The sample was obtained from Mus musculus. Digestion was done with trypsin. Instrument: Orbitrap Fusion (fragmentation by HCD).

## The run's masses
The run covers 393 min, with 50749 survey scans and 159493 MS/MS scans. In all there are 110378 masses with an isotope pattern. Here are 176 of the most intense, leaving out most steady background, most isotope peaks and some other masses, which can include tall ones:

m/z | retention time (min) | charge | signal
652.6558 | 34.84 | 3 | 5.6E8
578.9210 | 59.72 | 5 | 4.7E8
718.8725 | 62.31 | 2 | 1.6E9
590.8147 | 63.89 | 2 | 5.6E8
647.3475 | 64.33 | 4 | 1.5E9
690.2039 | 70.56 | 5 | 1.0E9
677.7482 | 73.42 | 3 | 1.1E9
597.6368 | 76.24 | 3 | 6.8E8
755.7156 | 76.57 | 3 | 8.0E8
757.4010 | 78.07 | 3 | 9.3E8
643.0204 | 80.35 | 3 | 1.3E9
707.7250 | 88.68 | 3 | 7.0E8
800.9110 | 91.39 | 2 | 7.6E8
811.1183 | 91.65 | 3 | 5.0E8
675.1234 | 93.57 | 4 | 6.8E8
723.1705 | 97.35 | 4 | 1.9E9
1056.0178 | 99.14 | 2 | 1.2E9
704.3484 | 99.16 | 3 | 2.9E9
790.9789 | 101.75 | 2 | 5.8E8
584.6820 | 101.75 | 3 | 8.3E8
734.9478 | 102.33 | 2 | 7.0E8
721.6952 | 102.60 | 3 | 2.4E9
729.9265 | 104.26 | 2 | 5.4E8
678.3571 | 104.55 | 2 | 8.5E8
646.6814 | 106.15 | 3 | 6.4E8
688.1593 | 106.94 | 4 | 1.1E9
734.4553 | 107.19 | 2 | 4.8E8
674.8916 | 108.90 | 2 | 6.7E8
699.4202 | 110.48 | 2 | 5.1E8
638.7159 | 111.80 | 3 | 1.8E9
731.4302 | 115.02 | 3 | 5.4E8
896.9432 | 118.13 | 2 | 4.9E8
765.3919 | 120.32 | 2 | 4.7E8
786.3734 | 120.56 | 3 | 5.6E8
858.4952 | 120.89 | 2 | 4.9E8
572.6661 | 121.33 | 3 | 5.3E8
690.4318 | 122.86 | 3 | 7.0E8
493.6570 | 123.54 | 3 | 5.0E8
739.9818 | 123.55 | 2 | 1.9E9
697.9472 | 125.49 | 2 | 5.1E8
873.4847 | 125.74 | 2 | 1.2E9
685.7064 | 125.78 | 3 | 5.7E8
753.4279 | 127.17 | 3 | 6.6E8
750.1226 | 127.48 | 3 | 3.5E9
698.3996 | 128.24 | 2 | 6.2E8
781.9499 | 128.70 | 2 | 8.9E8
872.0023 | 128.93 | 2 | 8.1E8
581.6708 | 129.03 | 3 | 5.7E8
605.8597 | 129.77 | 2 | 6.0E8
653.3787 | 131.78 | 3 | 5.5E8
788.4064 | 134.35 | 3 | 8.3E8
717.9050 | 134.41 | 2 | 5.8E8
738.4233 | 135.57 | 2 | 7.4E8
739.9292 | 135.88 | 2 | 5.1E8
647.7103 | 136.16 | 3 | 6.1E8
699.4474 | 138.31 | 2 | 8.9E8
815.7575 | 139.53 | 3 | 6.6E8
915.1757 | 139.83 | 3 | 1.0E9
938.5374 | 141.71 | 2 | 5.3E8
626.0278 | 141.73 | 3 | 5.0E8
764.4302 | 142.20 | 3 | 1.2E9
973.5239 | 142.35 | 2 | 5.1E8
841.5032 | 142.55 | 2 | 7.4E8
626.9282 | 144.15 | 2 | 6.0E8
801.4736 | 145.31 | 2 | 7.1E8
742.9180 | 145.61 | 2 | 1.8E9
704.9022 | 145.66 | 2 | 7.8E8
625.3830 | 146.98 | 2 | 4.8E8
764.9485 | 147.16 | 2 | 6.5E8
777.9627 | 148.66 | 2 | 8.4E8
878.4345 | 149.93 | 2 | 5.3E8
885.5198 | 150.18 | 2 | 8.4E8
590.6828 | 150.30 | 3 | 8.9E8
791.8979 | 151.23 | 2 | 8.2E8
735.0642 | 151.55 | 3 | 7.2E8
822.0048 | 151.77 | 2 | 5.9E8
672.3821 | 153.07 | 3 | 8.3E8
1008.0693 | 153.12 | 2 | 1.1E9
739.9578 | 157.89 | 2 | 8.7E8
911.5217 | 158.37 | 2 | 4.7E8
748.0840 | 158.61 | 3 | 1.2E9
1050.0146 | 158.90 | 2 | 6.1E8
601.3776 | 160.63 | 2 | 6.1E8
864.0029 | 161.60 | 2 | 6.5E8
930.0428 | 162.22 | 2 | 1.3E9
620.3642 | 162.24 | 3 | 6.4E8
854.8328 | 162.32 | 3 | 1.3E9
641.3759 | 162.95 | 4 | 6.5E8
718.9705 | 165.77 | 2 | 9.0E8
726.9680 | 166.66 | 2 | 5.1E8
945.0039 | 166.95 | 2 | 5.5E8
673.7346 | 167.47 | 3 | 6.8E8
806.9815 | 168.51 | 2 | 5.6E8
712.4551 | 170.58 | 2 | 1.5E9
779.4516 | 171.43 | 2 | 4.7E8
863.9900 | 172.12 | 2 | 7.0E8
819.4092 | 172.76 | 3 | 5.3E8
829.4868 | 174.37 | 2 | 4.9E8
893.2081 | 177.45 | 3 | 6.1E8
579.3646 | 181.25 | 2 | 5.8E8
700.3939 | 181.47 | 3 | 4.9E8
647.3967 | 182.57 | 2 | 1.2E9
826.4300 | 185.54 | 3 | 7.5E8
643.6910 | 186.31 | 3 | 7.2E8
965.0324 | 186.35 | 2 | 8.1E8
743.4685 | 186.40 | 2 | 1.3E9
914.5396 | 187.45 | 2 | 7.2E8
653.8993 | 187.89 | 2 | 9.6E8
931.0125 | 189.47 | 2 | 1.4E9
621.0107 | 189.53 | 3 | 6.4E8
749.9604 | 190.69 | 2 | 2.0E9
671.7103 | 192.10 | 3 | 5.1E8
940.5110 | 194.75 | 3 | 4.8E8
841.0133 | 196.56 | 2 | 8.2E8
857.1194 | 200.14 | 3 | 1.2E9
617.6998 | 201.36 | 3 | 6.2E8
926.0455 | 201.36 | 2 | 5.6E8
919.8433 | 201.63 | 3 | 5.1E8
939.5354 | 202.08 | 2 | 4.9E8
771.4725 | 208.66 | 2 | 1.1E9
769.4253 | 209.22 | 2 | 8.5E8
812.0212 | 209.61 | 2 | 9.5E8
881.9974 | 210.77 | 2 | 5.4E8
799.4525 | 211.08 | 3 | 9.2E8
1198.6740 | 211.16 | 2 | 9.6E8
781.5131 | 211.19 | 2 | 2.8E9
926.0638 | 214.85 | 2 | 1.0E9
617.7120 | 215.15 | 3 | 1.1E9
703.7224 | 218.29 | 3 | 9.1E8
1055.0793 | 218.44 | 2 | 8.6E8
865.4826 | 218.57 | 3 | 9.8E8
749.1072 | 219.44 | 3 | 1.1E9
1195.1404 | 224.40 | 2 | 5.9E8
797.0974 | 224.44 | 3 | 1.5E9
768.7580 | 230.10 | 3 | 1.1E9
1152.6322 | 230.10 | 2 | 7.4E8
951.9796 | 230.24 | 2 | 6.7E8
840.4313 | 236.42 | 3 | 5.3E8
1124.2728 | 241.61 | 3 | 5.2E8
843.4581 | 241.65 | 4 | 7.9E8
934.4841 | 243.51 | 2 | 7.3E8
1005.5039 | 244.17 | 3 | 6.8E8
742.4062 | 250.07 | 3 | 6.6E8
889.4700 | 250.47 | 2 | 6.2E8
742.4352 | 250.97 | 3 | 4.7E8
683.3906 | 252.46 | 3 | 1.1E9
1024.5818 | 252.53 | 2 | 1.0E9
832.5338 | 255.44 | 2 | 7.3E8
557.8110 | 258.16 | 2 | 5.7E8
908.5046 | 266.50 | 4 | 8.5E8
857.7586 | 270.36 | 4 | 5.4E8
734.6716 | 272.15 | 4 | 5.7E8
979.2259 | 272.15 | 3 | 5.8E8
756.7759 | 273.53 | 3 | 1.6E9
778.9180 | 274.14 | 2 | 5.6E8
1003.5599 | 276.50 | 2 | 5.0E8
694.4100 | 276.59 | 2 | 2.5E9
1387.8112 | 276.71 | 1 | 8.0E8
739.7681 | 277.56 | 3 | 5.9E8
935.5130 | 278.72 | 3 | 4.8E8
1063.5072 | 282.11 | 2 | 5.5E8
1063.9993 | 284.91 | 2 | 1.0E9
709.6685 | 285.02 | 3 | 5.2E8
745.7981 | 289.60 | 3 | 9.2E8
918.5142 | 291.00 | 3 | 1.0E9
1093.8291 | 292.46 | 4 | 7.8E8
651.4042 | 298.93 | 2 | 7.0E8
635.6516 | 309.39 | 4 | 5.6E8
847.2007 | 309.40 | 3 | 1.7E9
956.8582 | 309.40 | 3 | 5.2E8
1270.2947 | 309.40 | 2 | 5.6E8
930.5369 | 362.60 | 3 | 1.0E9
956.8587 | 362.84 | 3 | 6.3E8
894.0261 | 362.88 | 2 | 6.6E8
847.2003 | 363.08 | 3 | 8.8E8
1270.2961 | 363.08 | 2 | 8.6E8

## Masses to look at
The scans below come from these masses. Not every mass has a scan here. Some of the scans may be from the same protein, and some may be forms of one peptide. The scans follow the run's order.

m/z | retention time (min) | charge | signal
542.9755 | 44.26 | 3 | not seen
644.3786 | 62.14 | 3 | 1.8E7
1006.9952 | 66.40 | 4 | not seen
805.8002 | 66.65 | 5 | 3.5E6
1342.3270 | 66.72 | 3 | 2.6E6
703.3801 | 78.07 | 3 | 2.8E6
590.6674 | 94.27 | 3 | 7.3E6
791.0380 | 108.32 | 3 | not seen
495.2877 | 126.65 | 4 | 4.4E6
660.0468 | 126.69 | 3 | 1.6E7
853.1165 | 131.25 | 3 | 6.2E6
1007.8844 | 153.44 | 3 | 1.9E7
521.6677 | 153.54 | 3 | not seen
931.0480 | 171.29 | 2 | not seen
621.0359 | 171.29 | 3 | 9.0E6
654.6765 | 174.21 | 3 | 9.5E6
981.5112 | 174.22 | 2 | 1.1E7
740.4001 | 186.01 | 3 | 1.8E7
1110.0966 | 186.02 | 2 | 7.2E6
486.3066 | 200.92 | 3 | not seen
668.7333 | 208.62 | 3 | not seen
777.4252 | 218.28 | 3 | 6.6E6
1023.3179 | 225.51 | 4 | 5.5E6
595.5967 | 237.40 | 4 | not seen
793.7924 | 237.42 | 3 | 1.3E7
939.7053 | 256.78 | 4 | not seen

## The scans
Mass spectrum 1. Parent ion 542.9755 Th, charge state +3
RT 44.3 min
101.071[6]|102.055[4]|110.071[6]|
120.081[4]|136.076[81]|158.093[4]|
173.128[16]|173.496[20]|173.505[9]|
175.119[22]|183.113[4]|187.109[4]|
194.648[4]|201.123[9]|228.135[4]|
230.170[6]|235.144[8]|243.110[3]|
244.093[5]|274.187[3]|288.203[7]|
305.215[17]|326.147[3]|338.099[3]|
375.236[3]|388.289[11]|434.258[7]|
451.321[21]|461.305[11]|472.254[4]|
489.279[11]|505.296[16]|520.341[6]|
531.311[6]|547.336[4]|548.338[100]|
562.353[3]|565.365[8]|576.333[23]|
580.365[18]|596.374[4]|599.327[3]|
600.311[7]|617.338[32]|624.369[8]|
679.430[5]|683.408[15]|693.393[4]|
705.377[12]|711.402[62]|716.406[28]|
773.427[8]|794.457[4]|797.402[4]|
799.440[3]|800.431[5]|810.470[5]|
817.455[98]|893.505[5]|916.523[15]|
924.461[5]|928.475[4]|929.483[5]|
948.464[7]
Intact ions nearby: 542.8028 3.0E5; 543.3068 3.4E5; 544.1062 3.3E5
Ion assignments: imm(Q) at 101.071 | imm(Y) at 136.076 | y1-NH3 at 158.093 | int. VT-CO at 173.128 | y1 at 175.119 | int. VT-H2O at 183.113 | int. VT at 201.123 | int. VQ at 228.135 | int. QN at 243.110 | y2 at 274.187 | cleaved tag at 305.215 | y3 at 375.236 | y4-NH3 at 472.254 | y4 at 489.279 | a2 at 520.341 | b2-NH3 at 531.311 | b2 at 548.338 | int. K[TMTpro]Y at 596.374 | y5-H2O at 599.327 | y5-NH3 at 600.311 | y5 at 617.338 | a3 at 683.408 | b3-H2O at 693.393 | b3 at 711.402 | y6 at 716.406 | y7-H2O at 799.440 | y7-NH3 at 800.431 | b4 at 810.470 | y7 at 817.455 | b5-H2O at 893.505 | y8 at 916.523
Leading candidate: DK[TMTpro]YVTVQNTVR
Est. probability: 0.99
From: Acyl-coenzyme A thioesterase 9, mitochondrial (Acot9, Q9R0X4) (or a close relative)

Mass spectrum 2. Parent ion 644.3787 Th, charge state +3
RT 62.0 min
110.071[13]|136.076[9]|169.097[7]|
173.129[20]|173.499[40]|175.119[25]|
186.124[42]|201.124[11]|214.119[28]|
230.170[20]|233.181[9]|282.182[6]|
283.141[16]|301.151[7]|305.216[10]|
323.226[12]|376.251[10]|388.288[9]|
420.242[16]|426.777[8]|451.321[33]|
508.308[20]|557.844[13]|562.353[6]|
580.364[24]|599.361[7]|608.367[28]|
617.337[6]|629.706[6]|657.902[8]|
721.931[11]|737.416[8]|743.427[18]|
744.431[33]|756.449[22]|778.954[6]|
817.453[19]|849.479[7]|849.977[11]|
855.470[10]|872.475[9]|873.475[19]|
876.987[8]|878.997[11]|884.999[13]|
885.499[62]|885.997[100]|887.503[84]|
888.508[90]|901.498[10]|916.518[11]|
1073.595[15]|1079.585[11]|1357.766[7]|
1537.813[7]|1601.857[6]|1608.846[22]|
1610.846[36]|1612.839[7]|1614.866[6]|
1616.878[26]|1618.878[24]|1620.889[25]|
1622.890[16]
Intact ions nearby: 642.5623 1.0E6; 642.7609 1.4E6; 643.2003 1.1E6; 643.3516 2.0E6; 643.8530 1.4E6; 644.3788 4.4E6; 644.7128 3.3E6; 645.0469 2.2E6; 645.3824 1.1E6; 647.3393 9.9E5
Against scan 1, the neutral mass is about 304.21 Da heavier. The peaks in common include scan 1's y1, y5, y7 and y8.
Ion assignments: imm(Y) at 136.076 | y1 at 175.119 | cleaved tag at 305.216 | b1 at 420.242 | b2²⁺ at 426.777 | b3²⁺ at 508.308 | b4²⁺ at 557.844 | b5-H2O²⁺ at 599.361 | b5²⁺ at 608.367 | y5 at 617.337 | b6²⁺ at 657.902 | b7²⁺ at 721.931 | y10²⁺ at 756.449 | b8²⁺ at 778.954 | y7 at 817.453 | y8 at 916.518 | y9 at 1079.585
Leading candidate: [TMTpro]-DK[TMTpro]YVTVQNTVR
Est. probability: 0.99
From: Acyl-coenzyme A thioesterase 9, mitochondrial (Acot9, Q9R0X4) (or a close relative)

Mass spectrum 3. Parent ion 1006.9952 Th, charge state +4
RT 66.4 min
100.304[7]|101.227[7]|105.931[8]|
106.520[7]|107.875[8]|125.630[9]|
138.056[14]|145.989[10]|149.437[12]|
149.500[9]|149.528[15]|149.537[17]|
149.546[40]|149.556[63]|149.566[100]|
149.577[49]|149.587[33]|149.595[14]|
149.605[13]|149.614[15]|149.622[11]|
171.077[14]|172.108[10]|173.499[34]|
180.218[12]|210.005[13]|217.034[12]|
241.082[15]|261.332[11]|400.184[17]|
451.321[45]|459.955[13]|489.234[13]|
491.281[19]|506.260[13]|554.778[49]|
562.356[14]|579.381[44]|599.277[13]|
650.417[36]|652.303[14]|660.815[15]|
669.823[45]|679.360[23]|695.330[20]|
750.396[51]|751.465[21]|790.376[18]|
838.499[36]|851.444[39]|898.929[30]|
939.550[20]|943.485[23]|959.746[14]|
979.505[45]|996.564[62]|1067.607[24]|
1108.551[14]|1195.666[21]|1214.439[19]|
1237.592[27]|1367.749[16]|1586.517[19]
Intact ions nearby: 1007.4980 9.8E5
Ion assignments: y1 at 451.321 | b2 at 491.281 | y2-NH3 at 562.356 | y2 at 579.381 | y3 at 650.417 | b4 at 679.360 | b5 at 750.396 | y4 at 751.465 | y5 at 838.499 | b6 at 851.444 | y6 at 939.550 | b7 at 979.505 | y7 at 996.564 | y8 at 1067.607 | b8 at 1108.551 | y9 at 1195.666 | b9 at 1237.592 | y11 at 1367.749
Leading candidate: [TMTpro]-GETSATQEETSTAQAGTSTAQAGTSTAQAGTSTAQK[TMTpro]
Est. probability: 0.90
From: Interferon-activable protein 211 (Ifi211, P0DOV1)

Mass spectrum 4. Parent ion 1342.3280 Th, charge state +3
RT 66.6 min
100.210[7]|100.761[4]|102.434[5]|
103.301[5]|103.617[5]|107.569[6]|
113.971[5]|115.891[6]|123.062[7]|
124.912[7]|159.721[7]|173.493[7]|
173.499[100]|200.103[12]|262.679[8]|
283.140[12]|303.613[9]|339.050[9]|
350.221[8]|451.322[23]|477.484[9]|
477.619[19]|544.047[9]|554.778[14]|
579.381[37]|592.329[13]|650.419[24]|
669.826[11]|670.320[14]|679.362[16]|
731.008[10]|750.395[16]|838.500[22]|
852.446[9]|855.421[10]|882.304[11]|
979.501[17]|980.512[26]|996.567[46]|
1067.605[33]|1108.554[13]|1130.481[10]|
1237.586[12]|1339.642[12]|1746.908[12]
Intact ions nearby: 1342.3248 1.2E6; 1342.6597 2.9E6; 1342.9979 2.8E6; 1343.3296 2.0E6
Same neutral mass as scan 3, at another charge and at about the same time. The peaks in common include that scan's b8, b9, y1, y2, y3, y5, y7 and y8.
Ion assignments: y1 at 451.322 | y2 at 579.381 | b3 at 592.329 | y3 at 650.419 | b4 at 679.362 | b5 at 750.395 | y5 at 838.500 | b7 at 979.501 | y7 at 996.567 | y8 at 1067.605 | b8 at 1108.554 | b9 at 1237.586
Leading candidate: [TMTpro]-GETSATQEETSTAQAGTSTAQAGTSTAQAGTSTAQK[TMTpro]
Est. probability: 0.90
From: Interferon-activable protein 211 (Ifi211, P0DOV1)

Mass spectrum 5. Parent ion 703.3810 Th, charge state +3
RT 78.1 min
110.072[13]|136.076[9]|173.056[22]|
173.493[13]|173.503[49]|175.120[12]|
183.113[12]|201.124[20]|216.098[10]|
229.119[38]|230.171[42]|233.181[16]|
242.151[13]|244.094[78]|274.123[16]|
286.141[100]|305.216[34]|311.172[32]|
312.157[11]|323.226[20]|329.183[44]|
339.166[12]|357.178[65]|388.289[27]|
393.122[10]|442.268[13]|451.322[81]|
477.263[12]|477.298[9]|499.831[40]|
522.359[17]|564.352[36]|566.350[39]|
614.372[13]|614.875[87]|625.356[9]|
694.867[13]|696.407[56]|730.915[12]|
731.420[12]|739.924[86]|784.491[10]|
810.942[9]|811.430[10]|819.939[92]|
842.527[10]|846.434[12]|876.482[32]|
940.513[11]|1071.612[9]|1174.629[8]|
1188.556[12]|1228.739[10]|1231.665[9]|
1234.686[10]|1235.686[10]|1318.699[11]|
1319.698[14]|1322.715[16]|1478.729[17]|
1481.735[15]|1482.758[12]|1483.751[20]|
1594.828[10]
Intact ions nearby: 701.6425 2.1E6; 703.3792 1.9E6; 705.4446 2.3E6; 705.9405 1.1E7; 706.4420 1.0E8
Ion assignments: imm(Y) at 136.076 | int. DG at 173.056 | a2 at 201.124 | b2 at 229.119 | int. GAL at 242.151 | int. DGA at 244.094 | int. LC[Carbamidomethyl] at 274.123 | b3 at 286.141 | cleaved tag at 305.216 | a4 at 329.183 | b4-H2O at 339.166 | b4 at 357.178 | y1 at 451.322 | y3²⁺ at 499.831 | y4²⁺ at 564.352 | y2 at 566.350 | y5²⁺ at 614.875 | y6²⁺ at 696.407 | y7-H2O²⁺ at 730.915 | y7-H2O²⁺ 13C at 731.420 | y7²⁺ at 739.924 | y8-H2O²⁺ at 810.942 | y8-NH3²⁺ at 811.430 | y8²⁺ at 819.939 | y9²⁺ at 876.482 | y11²⁺ at 940.513 | y5 at 1228.739
Leading candidate: LDGALC[Carbamidomethyl]SYTEK[TMTpro]DK[TMTpro]
Est. probability: 0.99
From: Uridine phosphorylase 1 (Upp1, P52624)

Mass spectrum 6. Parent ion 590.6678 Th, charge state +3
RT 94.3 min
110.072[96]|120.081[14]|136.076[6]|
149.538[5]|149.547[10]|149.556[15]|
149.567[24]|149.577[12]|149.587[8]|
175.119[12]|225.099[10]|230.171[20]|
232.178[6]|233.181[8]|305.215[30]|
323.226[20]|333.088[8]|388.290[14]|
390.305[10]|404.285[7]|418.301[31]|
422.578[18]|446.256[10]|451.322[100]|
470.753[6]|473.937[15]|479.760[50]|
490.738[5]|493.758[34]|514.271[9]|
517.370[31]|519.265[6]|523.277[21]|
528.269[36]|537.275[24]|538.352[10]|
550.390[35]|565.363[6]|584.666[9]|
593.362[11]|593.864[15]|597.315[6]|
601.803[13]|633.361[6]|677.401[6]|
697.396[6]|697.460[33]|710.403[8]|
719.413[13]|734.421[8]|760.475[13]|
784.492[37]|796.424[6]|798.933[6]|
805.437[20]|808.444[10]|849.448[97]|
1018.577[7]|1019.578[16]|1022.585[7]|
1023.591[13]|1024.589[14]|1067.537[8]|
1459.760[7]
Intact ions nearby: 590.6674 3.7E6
Ion assignments: imm(H) at 110.072 | imm(F) at 120.081 | int. HS at 225.099 | cleaved tag at 305.215 | int. C[Carbamidomethyl]GD at 333.088 | a1 at 390.305 | b1 at 418.301 | y1 at 451.322 | b6²⁺ at 493.758 | b2 at 517.370 | b7-H2O²⁺ at 528.269 | b7²⁺ at 537.275 | y2 at 550.390 | prec-H2O³⁺ at 584.666 | b8-H2O²⁺ at 601.803 | b3 at 677.401 | y3 at 697.460 | b4 at 734.421 | y4 at 784.492 | b5 at 849.448 | y6-H2O at 1018.577
Leading candidate: [TMTpro]-LVC[Carbamidomethyl]GDHSFVK[TMTpro]
Est. probability: 0.99
From: Interferon-activable protein 211 (Ifi211, P0DOV1) (or a close relative)

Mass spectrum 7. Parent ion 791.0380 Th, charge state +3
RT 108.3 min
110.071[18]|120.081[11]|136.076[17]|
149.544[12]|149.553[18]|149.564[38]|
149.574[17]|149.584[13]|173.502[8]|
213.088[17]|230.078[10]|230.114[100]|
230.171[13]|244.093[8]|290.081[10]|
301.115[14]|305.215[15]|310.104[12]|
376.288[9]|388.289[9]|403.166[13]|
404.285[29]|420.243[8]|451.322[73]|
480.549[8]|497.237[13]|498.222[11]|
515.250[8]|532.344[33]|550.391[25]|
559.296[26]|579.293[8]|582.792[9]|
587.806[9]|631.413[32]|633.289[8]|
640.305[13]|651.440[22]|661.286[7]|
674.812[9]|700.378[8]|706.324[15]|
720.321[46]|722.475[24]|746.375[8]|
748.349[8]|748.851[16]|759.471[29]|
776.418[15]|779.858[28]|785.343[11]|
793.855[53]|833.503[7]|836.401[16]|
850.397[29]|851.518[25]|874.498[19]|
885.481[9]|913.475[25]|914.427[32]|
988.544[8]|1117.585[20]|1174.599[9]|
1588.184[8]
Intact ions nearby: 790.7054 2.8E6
Ion assignments: imm(H) at 110.071 | imm(F) at 120.081 | y2-NH3 at 213.088 | y2 at 230.114 | cleaved tag at 305.215 | b1 at 420.243 | b7²⁺ at 582.792 | b8²⁺ at 640.305 | b9²⁺ at 720.321 | b4 at 776.418 | b10-NH3²⁺ at 785.343 | b10²⁺ at 793.855 | b11²⁺ at 850.397 | a5 at 885.481 | b5 at 913.475 | b12²⁺ at 914.427
Leading candidate: [TMTpro]-DLENHHNDC[Carbamidomethyl]FIQLSNPN
Est. probability: 0.99
From: Uridine phosphorylase 1 (Upp1, P52624)

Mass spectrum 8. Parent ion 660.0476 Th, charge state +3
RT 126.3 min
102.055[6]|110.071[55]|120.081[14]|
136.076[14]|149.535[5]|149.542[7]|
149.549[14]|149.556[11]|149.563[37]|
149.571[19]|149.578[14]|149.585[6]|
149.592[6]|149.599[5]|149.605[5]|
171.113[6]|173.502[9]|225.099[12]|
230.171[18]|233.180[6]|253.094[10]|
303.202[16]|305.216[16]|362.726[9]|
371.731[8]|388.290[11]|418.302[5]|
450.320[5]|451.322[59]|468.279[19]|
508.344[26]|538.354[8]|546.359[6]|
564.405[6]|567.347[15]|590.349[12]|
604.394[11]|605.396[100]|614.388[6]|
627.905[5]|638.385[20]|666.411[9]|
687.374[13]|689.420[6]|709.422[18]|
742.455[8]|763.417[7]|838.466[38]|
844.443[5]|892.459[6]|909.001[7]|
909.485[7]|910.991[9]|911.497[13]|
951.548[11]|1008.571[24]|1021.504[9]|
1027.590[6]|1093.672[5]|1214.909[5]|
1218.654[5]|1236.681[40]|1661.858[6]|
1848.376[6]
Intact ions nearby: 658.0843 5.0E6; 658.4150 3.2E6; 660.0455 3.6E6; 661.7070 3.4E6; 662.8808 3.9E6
Ion assignments: imm(E) at 102.055 | imm(H) at 110.071 | imm(Y) at 136.076 | int. VA at 171.113 | int. DH-CO at 225.099 | int. DH at 253.094 | y3²⁺ at 303.202 | cleaved tag at 305.216 | y4²⁺ at 371.731 | y1 at 451.322 | b1 at 468.279 | y2 at 508.344 | b2 at 567.347 | y3 at 605.396 | b3 at 638.385 | b10²⁺ at 687.374 | b4 at 709.422 | y4 at 742.455 | b5 at 838.466 | b6 at 951.548 | b7 at 1008.571 | y7 at 1027.590 | b9 at 1236.681
Leading candidate: [TMTpro]-YVAAELGLDHPGK[TMTpro]
Est. probability: 0.99
From: Uridine phosphorylase 1 (Upp1, P52624)

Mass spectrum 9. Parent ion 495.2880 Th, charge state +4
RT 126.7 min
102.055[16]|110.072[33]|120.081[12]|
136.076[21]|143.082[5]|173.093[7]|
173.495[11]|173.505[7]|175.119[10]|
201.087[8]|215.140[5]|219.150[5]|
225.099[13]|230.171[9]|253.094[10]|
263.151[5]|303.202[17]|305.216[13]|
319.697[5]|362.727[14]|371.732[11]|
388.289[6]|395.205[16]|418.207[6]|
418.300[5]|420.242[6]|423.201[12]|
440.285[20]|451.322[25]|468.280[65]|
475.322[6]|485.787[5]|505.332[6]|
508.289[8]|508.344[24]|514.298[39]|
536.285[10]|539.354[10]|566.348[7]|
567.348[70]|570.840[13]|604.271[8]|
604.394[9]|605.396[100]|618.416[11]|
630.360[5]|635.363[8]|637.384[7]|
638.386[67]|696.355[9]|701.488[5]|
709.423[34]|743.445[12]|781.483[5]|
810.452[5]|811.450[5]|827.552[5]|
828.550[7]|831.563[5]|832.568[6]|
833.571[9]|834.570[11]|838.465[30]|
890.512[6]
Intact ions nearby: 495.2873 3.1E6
Same neutral mass as scan 8, in a different charge state and at about the same time. The peaks in common include that scan's b3, b4, b5, y1, y2, y3, y3²⁺ and y4²⁺.
Ion assignments: imm(E) at 102.055 | imm(H) at 110.072 | imm(Y) at 136.076 | int. AA at 143.082 | int. AE-CO at 173.093 | int. AE at 201.087 | int. DH-CO at 225.099 | int. DH at 253.094 | y3²⁺ at 303.202 | cleaved tag at 305.216 | y4²⁺ at 371.732 | y5-H2O²⁺ at 420.242 | int. GLDH at 423.201 | a1 at 440.285 | y1 at 451.322 | b1 at 468.280 | y6²⁺ at 485.787 | y2 at 508.344 | y7²⁺ at 514.298 | a2 at 539.354 | b2 at 567.348 | y8²⁺ at 570.840 | y3 at 605.396 | y9²⁺ at 635.363 | b3 at 638.386 | b4 at 709.423 | b5 at 838.465
Leading candidate: [TMTpro]-YVAAELGLDHPGK[TMTpro]
Est. probability: 0.99
From: Uridine phosphorylase 1 (Upp1, P52624)

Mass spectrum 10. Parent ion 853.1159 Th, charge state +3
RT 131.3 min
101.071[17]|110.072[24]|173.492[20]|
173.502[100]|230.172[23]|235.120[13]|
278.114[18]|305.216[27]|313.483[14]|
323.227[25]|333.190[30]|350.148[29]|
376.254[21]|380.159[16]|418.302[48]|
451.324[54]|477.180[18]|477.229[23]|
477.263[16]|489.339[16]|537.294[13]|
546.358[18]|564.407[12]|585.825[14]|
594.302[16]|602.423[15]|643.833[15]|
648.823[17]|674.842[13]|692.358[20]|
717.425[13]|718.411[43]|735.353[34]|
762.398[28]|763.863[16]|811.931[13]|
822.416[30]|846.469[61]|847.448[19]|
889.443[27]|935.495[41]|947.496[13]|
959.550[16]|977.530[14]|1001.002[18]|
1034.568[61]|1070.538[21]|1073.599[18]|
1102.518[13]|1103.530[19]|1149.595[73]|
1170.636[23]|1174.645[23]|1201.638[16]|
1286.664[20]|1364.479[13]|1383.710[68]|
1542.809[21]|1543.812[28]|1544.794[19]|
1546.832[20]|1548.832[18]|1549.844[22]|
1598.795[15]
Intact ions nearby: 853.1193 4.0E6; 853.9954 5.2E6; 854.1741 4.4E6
Ion assignments: imm(Q) at 101.071 | imm(H) at 110.072 | int. PH at 235.120 | cleaved tag at 305.216 | int. PHD at 350.148 | b1 at 418.302 | b2 at 546.358 | y4 at 594.302 | y10²⁺ at 643.833 | y11²⁺ at 692.358 | b4 at 718.411 | b11²⁺ at 762.398 | b12²⁺ at 811.931 | y6 at 822.416 | b5 at 846.469 | prec-NH3³⁺ at 847.448 | y7 at 935.495 | b6 at 959.550 | y8 at 1034.568 | y18²⁺ at 1070.538 | b7 at 1073.599 | y9 at 1149.595 | b8 at 1174.645 | y10 at 1286.664 | y11 at 1383.710 | y13 at 1598.795
Leading candidate: [TMTpro]-LQGDQINTPHDVLVEYQQR
Est. probability: 0.99
From: Uridine phosphorylase 1 (Upp1, P52624)

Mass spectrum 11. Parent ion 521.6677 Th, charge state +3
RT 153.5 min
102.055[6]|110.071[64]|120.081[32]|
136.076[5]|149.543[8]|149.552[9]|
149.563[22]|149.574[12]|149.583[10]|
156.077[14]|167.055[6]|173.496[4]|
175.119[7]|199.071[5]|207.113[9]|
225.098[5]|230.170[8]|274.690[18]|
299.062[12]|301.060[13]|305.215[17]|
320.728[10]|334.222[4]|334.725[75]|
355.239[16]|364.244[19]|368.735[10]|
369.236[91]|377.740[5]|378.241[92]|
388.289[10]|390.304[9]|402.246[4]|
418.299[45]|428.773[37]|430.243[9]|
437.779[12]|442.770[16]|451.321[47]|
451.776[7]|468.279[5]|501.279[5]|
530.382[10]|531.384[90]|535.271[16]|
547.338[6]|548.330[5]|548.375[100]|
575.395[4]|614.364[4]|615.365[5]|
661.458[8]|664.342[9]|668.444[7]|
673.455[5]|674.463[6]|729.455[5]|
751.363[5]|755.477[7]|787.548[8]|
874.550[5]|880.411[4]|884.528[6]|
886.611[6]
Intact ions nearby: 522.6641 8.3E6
Ion assignments: imm(H) at 110.071 | imm(F) at 120.081 | int. HS at 225.098 | y2²⁺ at 274.690 | cleaved tag at 305.215 | b3²⁺ at 334.725 | b4-H2O²⁺ at 369.236 | b4²⁺ at 378.241 | a1 at 390.304 | b1 at 418.299 | b5-H2O²⁺ at 442.770 | y1 at 451.321 | b5²⁺ at 451.776 | b2 at 531.384 | y2 at 548.375 | y3 at 661.458 | b3 at 668.444 | b4 at 755.477 | b5-H2O at 884.528
Leading candidate: [TMTpro]-LLHSFLPK[TMTpro]
Est. probability: 0.99
From: Acyl-coenzyme A thioesterase 9, mitochondrial (Acot9, Q9R0X4) (or a close relative)

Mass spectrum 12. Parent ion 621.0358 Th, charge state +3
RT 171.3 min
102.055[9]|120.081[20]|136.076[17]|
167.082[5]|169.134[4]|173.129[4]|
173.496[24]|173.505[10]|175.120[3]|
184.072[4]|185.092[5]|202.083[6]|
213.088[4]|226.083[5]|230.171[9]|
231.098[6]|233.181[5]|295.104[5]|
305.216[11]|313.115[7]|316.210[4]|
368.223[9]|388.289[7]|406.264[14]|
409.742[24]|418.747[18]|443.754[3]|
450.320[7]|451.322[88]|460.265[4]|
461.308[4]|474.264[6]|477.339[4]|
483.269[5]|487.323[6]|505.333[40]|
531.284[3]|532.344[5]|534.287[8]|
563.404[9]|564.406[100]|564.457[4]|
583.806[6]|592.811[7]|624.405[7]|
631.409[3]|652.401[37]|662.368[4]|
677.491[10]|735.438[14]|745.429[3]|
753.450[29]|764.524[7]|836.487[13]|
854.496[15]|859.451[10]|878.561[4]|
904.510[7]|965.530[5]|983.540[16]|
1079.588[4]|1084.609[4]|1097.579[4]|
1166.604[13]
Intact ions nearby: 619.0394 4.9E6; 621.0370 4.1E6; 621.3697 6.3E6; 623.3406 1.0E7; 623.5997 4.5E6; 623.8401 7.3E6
Ion assignments: imm(E) at 102.055 | imm(F) at 120.081 | int. NS-H2O at 184.072 | int. NS at 202.083 | int. TE-H2O at 213.088 | int. TE at 231.098 | cleaved tag at 305.216 | b1 at 406.264 | y1 at 451.322 | a2 at 477.339 | b2-H2O at 487.323 | b2 at 505.333 | y2 at 564.406 | a3 at 624.405 | b3 at 652.401 | y3 at 677.491 | b4-H2O at 735.438 | b4 at 753.450 | y4 at 764.524 | b5-H2O at 836.487 | b5 at 854.496 | y5 at 878.561 | b6-H2O at 965.530 | b6 at 983.540 | b7 at 1097.579 | b8-H2O at 1166.604
Leading candidate: [TMTpro]-TVFTTENSILK[TMTpro]
Est. probability: 0.99
From: CTP synthase 2 (Ctps2, P70303)

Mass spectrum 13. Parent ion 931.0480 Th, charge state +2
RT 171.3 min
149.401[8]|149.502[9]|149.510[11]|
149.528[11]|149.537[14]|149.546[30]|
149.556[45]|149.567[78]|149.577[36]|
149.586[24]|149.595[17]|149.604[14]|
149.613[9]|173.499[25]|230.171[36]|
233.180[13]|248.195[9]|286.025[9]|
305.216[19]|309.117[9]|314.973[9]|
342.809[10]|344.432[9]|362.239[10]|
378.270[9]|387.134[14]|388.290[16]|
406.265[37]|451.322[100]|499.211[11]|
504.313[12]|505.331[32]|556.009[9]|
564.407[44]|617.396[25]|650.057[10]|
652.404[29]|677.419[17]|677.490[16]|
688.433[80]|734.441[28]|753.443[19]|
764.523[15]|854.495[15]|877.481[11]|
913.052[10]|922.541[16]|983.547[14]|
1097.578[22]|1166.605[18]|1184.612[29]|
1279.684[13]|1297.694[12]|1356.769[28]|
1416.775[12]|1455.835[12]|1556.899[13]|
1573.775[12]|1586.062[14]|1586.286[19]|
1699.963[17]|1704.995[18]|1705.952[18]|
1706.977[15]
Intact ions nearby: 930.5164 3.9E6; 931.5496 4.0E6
Same neutral mass as scan 12, at another charge and at about the same time. The peaks in common include scan 12's b4, b5, b6, b7, y1, y2, y3 and y4.
Ion assignments: cleaved tag at 305.216 | a1 at 378.270 | b1 at 406.265 | y1 at 451.322 | y6²⁺ at 504.313 | b2 at 505.331 | y2 at 564.407 | b3 at 652.404 | y3 at 677.490 | b4 at 753.443 | y4 at 764.523 | b5 at 854.495 | prec-NH3²⁺ at 922.541 | b6 at 983.547 | b7 at 1097.578 | b8-H2O at 1166.605 | b8 at 1184.612 | b9-H2O at 1279.684 | b9 at 1297.694 | y9 at 1356.769 | y10 at 1455.835
Leading candidate: [TMTpro]-TVFTTENSILK[TMTpro]
Est. probability: 0.99
From: CTP synthase 2 (Ctps2, P70303)

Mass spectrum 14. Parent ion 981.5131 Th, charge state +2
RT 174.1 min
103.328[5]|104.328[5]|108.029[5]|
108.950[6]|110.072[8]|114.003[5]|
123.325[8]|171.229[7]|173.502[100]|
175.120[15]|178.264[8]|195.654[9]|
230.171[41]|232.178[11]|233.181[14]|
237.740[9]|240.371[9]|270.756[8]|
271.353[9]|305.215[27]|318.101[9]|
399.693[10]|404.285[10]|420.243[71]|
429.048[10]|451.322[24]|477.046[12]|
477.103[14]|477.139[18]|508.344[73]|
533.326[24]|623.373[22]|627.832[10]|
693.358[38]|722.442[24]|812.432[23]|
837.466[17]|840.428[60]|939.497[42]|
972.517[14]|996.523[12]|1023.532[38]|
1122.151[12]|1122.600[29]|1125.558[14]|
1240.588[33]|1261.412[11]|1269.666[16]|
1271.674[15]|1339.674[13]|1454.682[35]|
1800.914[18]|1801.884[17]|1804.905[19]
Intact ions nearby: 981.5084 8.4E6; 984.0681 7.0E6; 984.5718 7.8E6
Ion assignments: cleaved tag at 305.215 | b1 at 420.243 | y1 at 451.322 | y2 at 508.344 | b2 at 533.326 | y3 at 623.373 | b3 at 693.358 | y4 at 722.442 | a4 at 812.432 | y5 at 837.466 | b4 at 840.428 | b5 at 939.497 | prec-H2O²⁺ at 972.517 | b6 at 996.523 | y7 at 1023.532 | y8 at 1122.600 | b7 at 1125.558 | b8 at 1240.588 | y9 at 1269.666 | b10 at 1454.682
Leading candidate: [TMTpro]-DLC[Carbamidomethyl]FVGEDVDGK[TMTpro]
Est. probability: 0.99
From: CTP synthase 2 (Ctps2, P70303)

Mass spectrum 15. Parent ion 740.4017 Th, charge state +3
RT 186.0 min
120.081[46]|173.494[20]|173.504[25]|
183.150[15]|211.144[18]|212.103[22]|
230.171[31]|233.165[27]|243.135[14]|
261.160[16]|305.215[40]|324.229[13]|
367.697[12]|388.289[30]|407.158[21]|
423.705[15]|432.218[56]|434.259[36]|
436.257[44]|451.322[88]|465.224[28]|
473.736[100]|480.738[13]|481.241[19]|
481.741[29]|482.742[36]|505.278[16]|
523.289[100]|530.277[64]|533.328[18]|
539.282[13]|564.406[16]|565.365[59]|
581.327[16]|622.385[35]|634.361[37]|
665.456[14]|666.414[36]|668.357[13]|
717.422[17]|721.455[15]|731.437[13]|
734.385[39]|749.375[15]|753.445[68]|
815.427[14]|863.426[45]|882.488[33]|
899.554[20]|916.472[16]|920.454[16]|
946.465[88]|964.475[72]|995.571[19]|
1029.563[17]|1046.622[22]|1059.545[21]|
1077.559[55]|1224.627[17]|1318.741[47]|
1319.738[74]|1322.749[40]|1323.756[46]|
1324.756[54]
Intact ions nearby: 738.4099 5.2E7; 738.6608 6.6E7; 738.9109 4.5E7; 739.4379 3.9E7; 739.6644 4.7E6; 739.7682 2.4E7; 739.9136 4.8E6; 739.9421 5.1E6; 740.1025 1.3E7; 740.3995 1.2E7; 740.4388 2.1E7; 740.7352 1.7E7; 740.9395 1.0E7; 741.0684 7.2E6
Ion assignments: imm(F) at 120.081 | cleaved tag at 305.215 | b1 at 436.257 | y1 at 451.322 | b2-H2O at 505.278 | b2 at 523.289 | y2 at 565.365 | y3 at 666.414 | b4 at 734.385 | y4 at 753.445 | b5 at 863.426 | y5 at 882.488 | b6-H2O at 946.465 | b6 at 964.475 | y6 at 995.571 | b7-H2O at 1059.545 | b7 at 1077.559 | b8 at 1224.627
Leading candidate: [TMTpro]-MSPNETLFLESTNK[TMTpro]
Est. probability: 0.99
From: Ras-related GTP-binding protein C (Rragc, Q99K70)

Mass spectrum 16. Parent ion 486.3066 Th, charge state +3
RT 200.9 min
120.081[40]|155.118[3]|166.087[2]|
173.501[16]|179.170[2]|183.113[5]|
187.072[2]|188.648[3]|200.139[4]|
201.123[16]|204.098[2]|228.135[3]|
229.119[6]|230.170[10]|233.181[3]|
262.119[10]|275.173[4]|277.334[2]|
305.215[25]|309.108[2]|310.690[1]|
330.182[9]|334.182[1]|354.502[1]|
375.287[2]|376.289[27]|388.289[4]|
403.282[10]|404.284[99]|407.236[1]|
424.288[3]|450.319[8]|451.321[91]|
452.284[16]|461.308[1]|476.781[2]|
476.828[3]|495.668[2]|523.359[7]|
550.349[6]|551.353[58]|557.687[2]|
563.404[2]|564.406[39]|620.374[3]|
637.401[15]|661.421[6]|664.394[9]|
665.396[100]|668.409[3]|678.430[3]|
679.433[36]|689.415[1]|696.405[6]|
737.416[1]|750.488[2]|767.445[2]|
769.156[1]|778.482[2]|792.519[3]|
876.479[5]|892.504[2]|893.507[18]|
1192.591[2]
Ion assignments: imm(F) at 120.081 | int. NI-CO at 200.139 | int. ID-CO at 201.123 | int. NI at 228.135 | int. ID at 229.119 | int. FN at 262.119 | cleaved tag at 305.215 | a1 at 376.289 | b1 at 404.284 | y1 at 451.321 | a2 at 523.359 | b2 at 551.353 | y2 at 564.406 | a3 at 637.401 | y3-H2O at 661.421 | b3 at 665.396 | y3 at 679.433 | a4 at 750.488 | b4 at 778.482 | y4 at 792.519 | b5-NH3 at 876.479 | b5 at 893.507
Leading candidate: [TMTpro]-VFNIDLK[TMTpro]
Est. probability: 0.99
From: Interferon-activable protein 211 (Ifi211, P0DOV1) (or a close relative)

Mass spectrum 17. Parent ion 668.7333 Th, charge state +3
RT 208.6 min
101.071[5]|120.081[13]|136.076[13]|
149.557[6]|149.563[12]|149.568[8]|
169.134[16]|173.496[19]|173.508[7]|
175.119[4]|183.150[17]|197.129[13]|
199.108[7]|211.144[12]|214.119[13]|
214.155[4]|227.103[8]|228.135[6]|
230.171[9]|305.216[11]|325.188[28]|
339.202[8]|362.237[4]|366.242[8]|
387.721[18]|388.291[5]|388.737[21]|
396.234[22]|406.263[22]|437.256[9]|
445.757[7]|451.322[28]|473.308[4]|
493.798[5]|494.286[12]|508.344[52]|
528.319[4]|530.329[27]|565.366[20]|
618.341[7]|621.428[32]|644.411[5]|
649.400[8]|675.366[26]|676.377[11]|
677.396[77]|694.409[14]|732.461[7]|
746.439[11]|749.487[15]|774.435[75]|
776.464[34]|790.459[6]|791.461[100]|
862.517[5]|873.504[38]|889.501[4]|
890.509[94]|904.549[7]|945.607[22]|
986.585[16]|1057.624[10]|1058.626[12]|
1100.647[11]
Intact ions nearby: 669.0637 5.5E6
Ion assignments: imm(F) at 120.081 | int. PL-CO at 183.150 | int. PE-CO at 199.108 | int. PL at 211.144 | int. VN at 214.119 | int. PE at 227.103 | cleaved tag at 305.216 | int. NPL at 325.188 | b1 at 362.237 | y4-NH3²⁺ at 387.721 | y4²⁺ at 396.234 | y1 at 451.322 | b3 at 530.329 | y2 at 565.366 | a4 at 649.400 | b4 at 677.396 | y3 at 694.409 | y4-NH3 at 774.435 | b5 at 776.464 | y4 at 791.461 | a6 at 862.517 | b6 at 890.509 | y5 at 904.549 | b8 at 1100.647
Leading candidate: [TMTpro]-GPAFVNPLIPENK[TMTpro]
Est. probability: 0.99
From: Acyl-coenzyme A thioesterase 9, mitochondrial (Acot9, Q9R0X4)

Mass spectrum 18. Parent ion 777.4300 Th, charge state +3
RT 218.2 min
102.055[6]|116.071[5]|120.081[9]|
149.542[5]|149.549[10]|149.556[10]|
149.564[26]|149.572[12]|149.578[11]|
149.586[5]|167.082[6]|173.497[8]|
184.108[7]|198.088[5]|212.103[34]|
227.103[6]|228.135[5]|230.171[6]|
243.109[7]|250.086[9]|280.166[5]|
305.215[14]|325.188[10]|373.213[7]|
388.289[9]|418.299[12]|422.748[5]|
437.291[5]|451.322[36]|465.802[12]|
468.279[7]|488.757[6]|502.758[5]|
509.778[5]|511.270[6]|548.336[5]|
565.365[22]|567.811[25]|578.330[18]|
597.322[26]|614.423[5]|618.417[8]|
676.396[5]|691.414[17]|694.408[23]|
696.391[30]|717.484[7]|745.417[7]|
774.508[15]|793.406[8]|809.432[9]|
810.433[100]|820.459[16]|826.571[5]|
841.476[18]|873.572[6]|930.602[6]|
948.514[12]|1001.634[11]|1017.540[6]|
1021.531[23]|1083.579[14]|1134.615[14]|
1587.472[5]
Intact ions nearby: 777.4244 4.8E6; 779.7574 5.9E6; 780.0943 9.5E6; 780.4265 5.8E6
Ion assignments: imm(E) at 102.055 | imm(F) at 120.081 | int. NP-CO at 184.108 | int. NP at 212.103 | int. NL at 228.135 | int. NQ at 243.109 | cleaved tag at 305.215 | int. PNL at 325.188 | y1 at 451.322 | b1 at 468.279 | y2-NH3 at 548.336 | y2 at 565.365 | b2 at 597.322 | y3-H2O at 676.396 | y3 at 694.408 | b3 at 696.391 | b4-NH3 at 793.406 | y11-NH3²⁺ at 809.432 | b4 at 810.433 | y4 at 841.476 | b6 at 1021.531 | y6 at 1083.579 | b7 at 1134.615
Leading candidate: [TMTpro]-YEVNPNLINQFENK[TMTpro]
Est. probability: 0.99
From: CTP synthase 2 (Ctps2, P70303)

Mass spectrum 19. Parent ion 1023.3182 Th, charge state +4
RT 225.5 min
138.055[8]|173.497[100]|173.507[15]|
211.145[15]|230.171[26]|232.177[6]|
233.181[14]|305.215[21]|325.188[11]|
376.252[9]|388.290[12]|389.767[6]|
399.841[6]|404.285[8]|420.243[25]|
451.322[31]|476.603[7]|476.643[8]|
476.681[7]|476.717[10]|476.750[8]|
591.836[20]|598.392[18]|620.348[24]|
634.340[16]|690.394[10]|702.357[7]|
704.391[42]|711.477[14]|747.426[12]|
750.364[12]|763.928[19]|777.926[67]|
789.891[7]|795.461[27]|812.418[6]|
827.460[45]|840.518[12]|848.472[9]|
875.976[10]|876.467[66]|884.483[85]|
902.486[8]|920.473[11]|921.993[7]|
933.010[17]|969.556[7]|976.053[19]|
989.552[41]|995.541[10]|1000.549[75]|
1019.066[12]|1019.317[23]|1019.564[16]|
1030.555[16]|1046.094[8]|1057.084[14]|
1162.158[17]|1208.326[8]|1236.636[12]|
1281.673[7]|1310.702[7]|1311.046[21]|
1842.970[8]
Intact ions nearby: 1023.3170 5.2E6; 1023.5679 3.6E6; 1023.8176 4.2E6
Ion assignments: int. PL at 211.145 | cleaved tag at 305.215 | int. NPL at 325.188 | b1 at 420.243 | y1 at 451.322 | b5²⁺ at 591.836 | y2 at 598.392 | b6²⁺ at 620.348 | b8²⁺ at 704.391 | y3 at 711.477 | b4 at 750.364 | b9²⁺ at 777.926 | b10²⁺ at 827.460 | y4 at 840.518 | b11-NH3²⁺ at 875.976 | b11²⁺ at 884.483 | b12²⁺ at 933.010 | y5 at 969.556 | b13²⁺ at 989.552 | y11²⁺ at 1000.549 | prec-NH3⁴⁺ at 1019.066 | prec-NH3⁴⁺ 13C at 1019.317 | prec-NH3⁴⁺ 13C2 at 1019.564 | b14²⁺ at 1046.094 | y12²⁺ at 1057.084 | y14²⁺ at 1162.158
Leading candidate: [TMTpro]-DSENK[TMTpro]GPAFVNPLIPENK[TMTpro]EEEELFK[TMTpro]
Est. probability: 0.99
From: Acyl-coenzyme A thioesterase 9, mitochondrial (Acot9, Q9R0X4)

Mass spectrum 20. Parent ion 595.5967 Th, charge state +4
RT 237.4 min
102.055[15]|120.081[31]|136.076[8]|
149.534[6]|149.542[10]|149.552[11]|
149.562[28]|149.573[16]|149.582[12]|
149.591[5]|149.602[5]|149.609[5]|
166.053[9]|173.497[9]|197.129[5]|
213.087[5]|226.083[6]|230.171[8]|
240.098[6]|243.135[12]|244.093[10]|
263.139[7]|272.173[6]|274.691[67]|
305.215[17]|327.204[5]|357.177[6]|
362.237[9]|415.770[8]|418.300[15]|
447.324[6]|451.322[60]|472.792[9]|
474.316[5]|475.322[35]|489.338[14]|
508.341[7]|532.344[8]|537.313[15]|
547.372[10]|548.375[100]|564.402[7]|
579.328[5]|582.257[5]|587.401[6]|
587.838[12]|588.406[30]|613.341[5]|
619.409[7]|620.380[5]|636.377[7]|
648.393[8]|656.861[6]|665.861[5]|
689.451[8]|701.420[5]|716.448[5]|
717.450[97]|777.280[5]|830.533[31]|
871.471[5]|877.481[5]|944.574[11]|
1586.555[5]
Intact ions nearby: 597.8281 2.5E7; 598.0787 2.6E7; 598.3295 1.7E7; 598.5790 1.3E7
Ion assignments: imm(E) at 102.055 | int. NE-H2O at 226.083 | int. LE at 243.135 | int. NE at 244.093 | y2²⁺ at 274.691 | cleaved tag at 305.215 | int. EIN at 357.177 | b1 at 362.237 | a2 at 447.324 | y1 at 451.322 | b2 at 475.322 | y2 at 548.375 | b3 at 588.406 | y3 at 619.409 | a4 at 689.451 | b4 at 717.450 | b5 at 830.533 | b6 at 944.574
Leading candidate: [TMTpro]-GILEINETSSVLEAAPK[TMTpro]
Est. probability: 0.99
From: Interferon-activable protein 211 (Ifi211, P0DOV1) (or a close relative)

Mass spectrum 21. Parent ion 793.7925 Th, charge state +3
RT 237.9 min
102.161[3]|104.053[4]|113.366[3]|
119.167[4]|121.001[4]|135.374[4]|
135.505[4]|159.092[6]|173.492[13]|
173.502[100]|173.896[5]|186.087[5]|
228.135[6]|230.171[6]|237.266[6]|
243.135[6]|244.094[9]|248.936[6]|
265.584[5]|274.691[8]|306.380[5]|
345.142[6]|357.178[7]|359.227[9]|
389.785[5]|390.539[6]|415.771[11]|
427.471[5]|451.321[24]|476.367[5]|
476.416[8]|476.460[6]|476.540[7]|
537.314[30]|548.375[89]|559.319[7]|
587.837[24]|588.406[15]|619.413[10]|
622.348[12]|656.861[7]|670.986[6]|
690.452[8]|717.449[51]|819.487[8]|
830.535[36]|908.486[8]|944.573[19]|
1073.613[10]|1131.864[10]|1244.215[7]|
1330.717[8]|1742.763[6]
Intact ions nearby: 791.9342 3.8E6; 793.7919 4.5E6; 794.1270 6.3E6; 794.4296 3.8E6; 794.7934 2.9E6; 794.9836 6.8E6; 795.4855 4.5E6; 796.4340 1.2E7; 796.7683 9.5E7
The same neutral mass as scan 20, at another charge and at about the same time. Shared peaks include scan 20's b3, b4, b5, b6, y1, y2, y2²⁺ and y3.
Ion assignments: int. IN at 228.135 | int. LE at 243.135 | int. NE at 244.094 | y2²⁺ at 274.691 | int. NET at 345.142 | int. EIN at 357.178 | y1 at 451.321 | y2 at 548.375 | b3 at 588.406 | y3 at 619.413 | y4 at 690.452 | b4 at 717.449 | y5 at 819.487 | b5 at 830.535 | b6 at 944.573 | b7 at 1073.613 | b10-H2O at 1330.717
Leading candidate: [TMTpro]-GILEINETSSVLEAAPK[TMTpro]
Est. probability: 0.99
From: Interferon-activable protein 211 (Ifi211, P0DOV1) (or a close relative)

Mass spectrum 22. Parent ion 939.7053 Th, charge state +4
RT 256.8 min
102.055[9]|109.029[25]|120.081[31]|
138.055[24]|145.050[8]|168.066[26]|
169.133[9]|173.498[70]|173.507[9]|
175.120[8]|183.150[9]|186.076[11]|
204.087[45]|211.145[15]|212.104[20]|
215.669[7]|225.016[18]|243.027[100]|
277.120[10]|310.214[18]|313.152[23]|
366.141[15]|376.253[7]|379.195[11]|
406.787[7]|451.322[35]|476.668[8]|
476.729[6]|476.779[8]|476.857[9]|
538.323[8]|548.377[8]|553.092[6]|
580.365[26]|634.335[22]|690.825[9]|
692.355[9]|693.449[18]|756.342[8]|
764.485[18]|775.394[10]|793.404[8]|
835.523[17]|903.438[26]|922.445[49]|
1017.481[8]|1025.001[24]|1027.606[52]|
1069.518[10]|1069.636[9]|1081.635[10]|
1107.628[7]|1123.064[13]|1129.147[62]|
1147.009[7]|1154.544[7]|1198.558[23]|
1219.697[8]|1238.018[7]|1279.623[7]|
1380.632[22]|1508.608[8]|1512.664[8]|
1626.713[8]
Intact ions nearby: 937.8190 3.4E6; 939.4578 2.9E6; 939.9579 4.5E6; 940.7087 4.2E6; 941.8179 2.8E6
Ion assignments: imm(E) at 102.055 | imm(F) at 120.081 | y1 at 175.120 | int. VPL at 310.214 | int. PNT at 313.152 | int. PLVID at 538.323 | y6 at 634.335 | y13²⁺ at 690.825 | b4 at 692.355 | y14²⁺ at 756.342 | b5-H2O at 775.394 | b5 at 793.404 | y9 at 903.438 | b6 at 922.445 | y10 at 1017.481 | y19²⁺ at 1025.001 | b7 at 1069.518 | y21²⁺ at 1123.064 | y11 at 1154.544 | b8 at 1198.558 | y13 at 1380.632 | y15 at 1626.713
Leading candidate: [TMTpro]-DANSTEFEPNTPVPLVIDMPEHNPGDLGGTMR as its M+1 isotope
Est. probability: 0.65
Also possible: [TMTpro]-DANSTEFEPN[Deamidated]TPVPLVIDMPEHNPGDLGGTMR - 0.20
The 1 Da shift has two readings: isotope or deamidation.
From: CTP synthase 2 (Ctps2, P70303)

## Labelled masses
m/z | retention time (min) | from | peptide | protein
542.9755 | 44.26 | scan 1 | DK[TMTpro]YVTVQNTVR | Acot9 (or a close relative)
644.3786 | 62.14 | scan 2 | [TMTpro]-DK[TMTpro]YVTVQNTVR | Acot9 (or a close relative)
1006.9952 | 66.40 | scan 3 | [TMTpro]-GETSATQEETSTAQAGTSTAQAGTSTAQAGTSTAQK[TMTpro] | Ifi211
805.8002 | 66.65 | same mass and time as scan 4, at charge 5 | [TMTpro]-GETSATQEETSTAQAGTSTAQAGTSTAQAGTSTAQK[TMTpro] | Ifi211
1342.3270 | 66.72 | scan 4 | [TMTpro]-GETSATQEETSTAQAGTSTAQAGTSTAQAGTSTAQK[TMTpro] | Ifi211
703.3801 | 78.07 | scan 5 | LDGALC[Carbamidomethyl]SYTEK[TMTpro]DK[TMTpro] | Upp1
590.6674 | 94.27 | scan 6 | [TMTpro]-LVC[Carbamidomethyl]GDHSFVK[TMTpro] | Ifi211 (or a close relative)
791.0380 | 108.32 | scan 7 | [TMTpro]-DLENHHNDC[Carbamidomethyl]FIQLSNPN | Upp1
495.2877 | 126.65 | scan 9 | [TMTpro]-YVAAELGLDHPGK[TMTpro] | Upp1
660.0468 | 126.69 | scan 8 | [TMTpro]-YVAAELGLDHPGK[TMTpro] | Upp1
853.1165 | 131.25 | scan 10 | [TMTpro]-LQGDQINTPHDVLVEYQQR | Upp1
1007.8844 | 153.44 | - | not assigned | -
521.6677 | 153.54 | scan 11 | [TMTpro]-LLHSFLPK[TMTpro] | Acot9 (or a close relative)
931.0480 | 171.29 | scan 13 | [TMTpro]-TVFTTENSILK[TMTpro] | Ctps2
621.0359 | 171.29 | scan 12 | [TMTpro]-TVFTTENSILK[TMTpro] | Ctps2
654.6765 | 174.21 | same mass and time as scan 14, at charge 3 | [TMTpro]-DLC[Carbamidomethyl]FVGEDVDGK[TMTpro] | Ctps2
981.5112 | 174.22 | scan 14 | [TMTpro]-DLC[Carbamidomethyl]FVGEDVDGK[TMTpro] | Ctps2
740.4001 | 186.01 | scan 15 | [TMTpro]-MSPNETLFLESTNK[TMTpro] | Rragc
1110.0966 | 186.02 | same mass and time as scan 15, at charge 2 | [TMTpro]-MSPNETLFLESTNK[TMTpro] | Rragc
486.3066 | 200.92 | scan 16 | [TMTpro]-VFNIDLK[TMTpro] | Ifi211 (or a close relative)
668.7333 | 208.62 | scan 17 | [TMTpro]-GPAFVNPLIPENK[TMTpro] | Acot9
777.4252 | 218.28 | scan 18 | [TMTpro]-YEVNPNLINQFENK[TMTpro] | Ctps2
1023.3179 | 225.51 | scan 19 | [TMTpro]-DSENK[TMTpro]GPAFVNPLIPENK[TMTpro]EEEELFK[TMTpro] | Acot9
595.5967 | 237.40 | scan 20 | [TMTpro]-GILEINETSSVLEAAPK[TMTpro] | Ifi211 (or a close relative)
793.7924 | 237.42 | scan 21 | [TMTpro]-GILEINETSSVLEAAPK[TMTpro] | Ifi211 (or a close relative)
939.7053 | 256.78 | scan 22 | [TMTpro]-DANSTEFEPNTPVPLVIDMPEHNPGDLGGTMR as its M+1 isotope (uncertain) | Ctps2

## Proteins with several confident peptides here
- Scans 1, 2, 11, 17 and 19: 4 peptides of Acyl-coenzyme A thioesterase 9, mitochondrial (Acot9, Q9R0X4). These scans cover residues 65-72, 101-111 and 207-231 of its 439 residues. 2 of the peptides could also come from a close relative.
- Scans 3, 4, 6, 16, 20 and 21: 4 peptides of Interferon-activable protein 211 (Ifi211, P0DOV1). These scans cover residues 120-155, 268-274, 293-309 and 402-411 of its 425 residues. 3 of the peptides could also come from a close relative.
- Scans 5, 7, 8, 9 and 10: 4 peptides of Uridine phosphorylase 1 (Upp1, P52624). These scans cover residues 10-26, 72-84, 221-233 and 277-295 of its 311 residues.
- Scans 12, 13, 14, 18 and 22: 4 peptides of CTP synthase 2 (Ctps2, P70303). These scans cover residues 418-449, 455-465 and 482-507 of its 586 residues.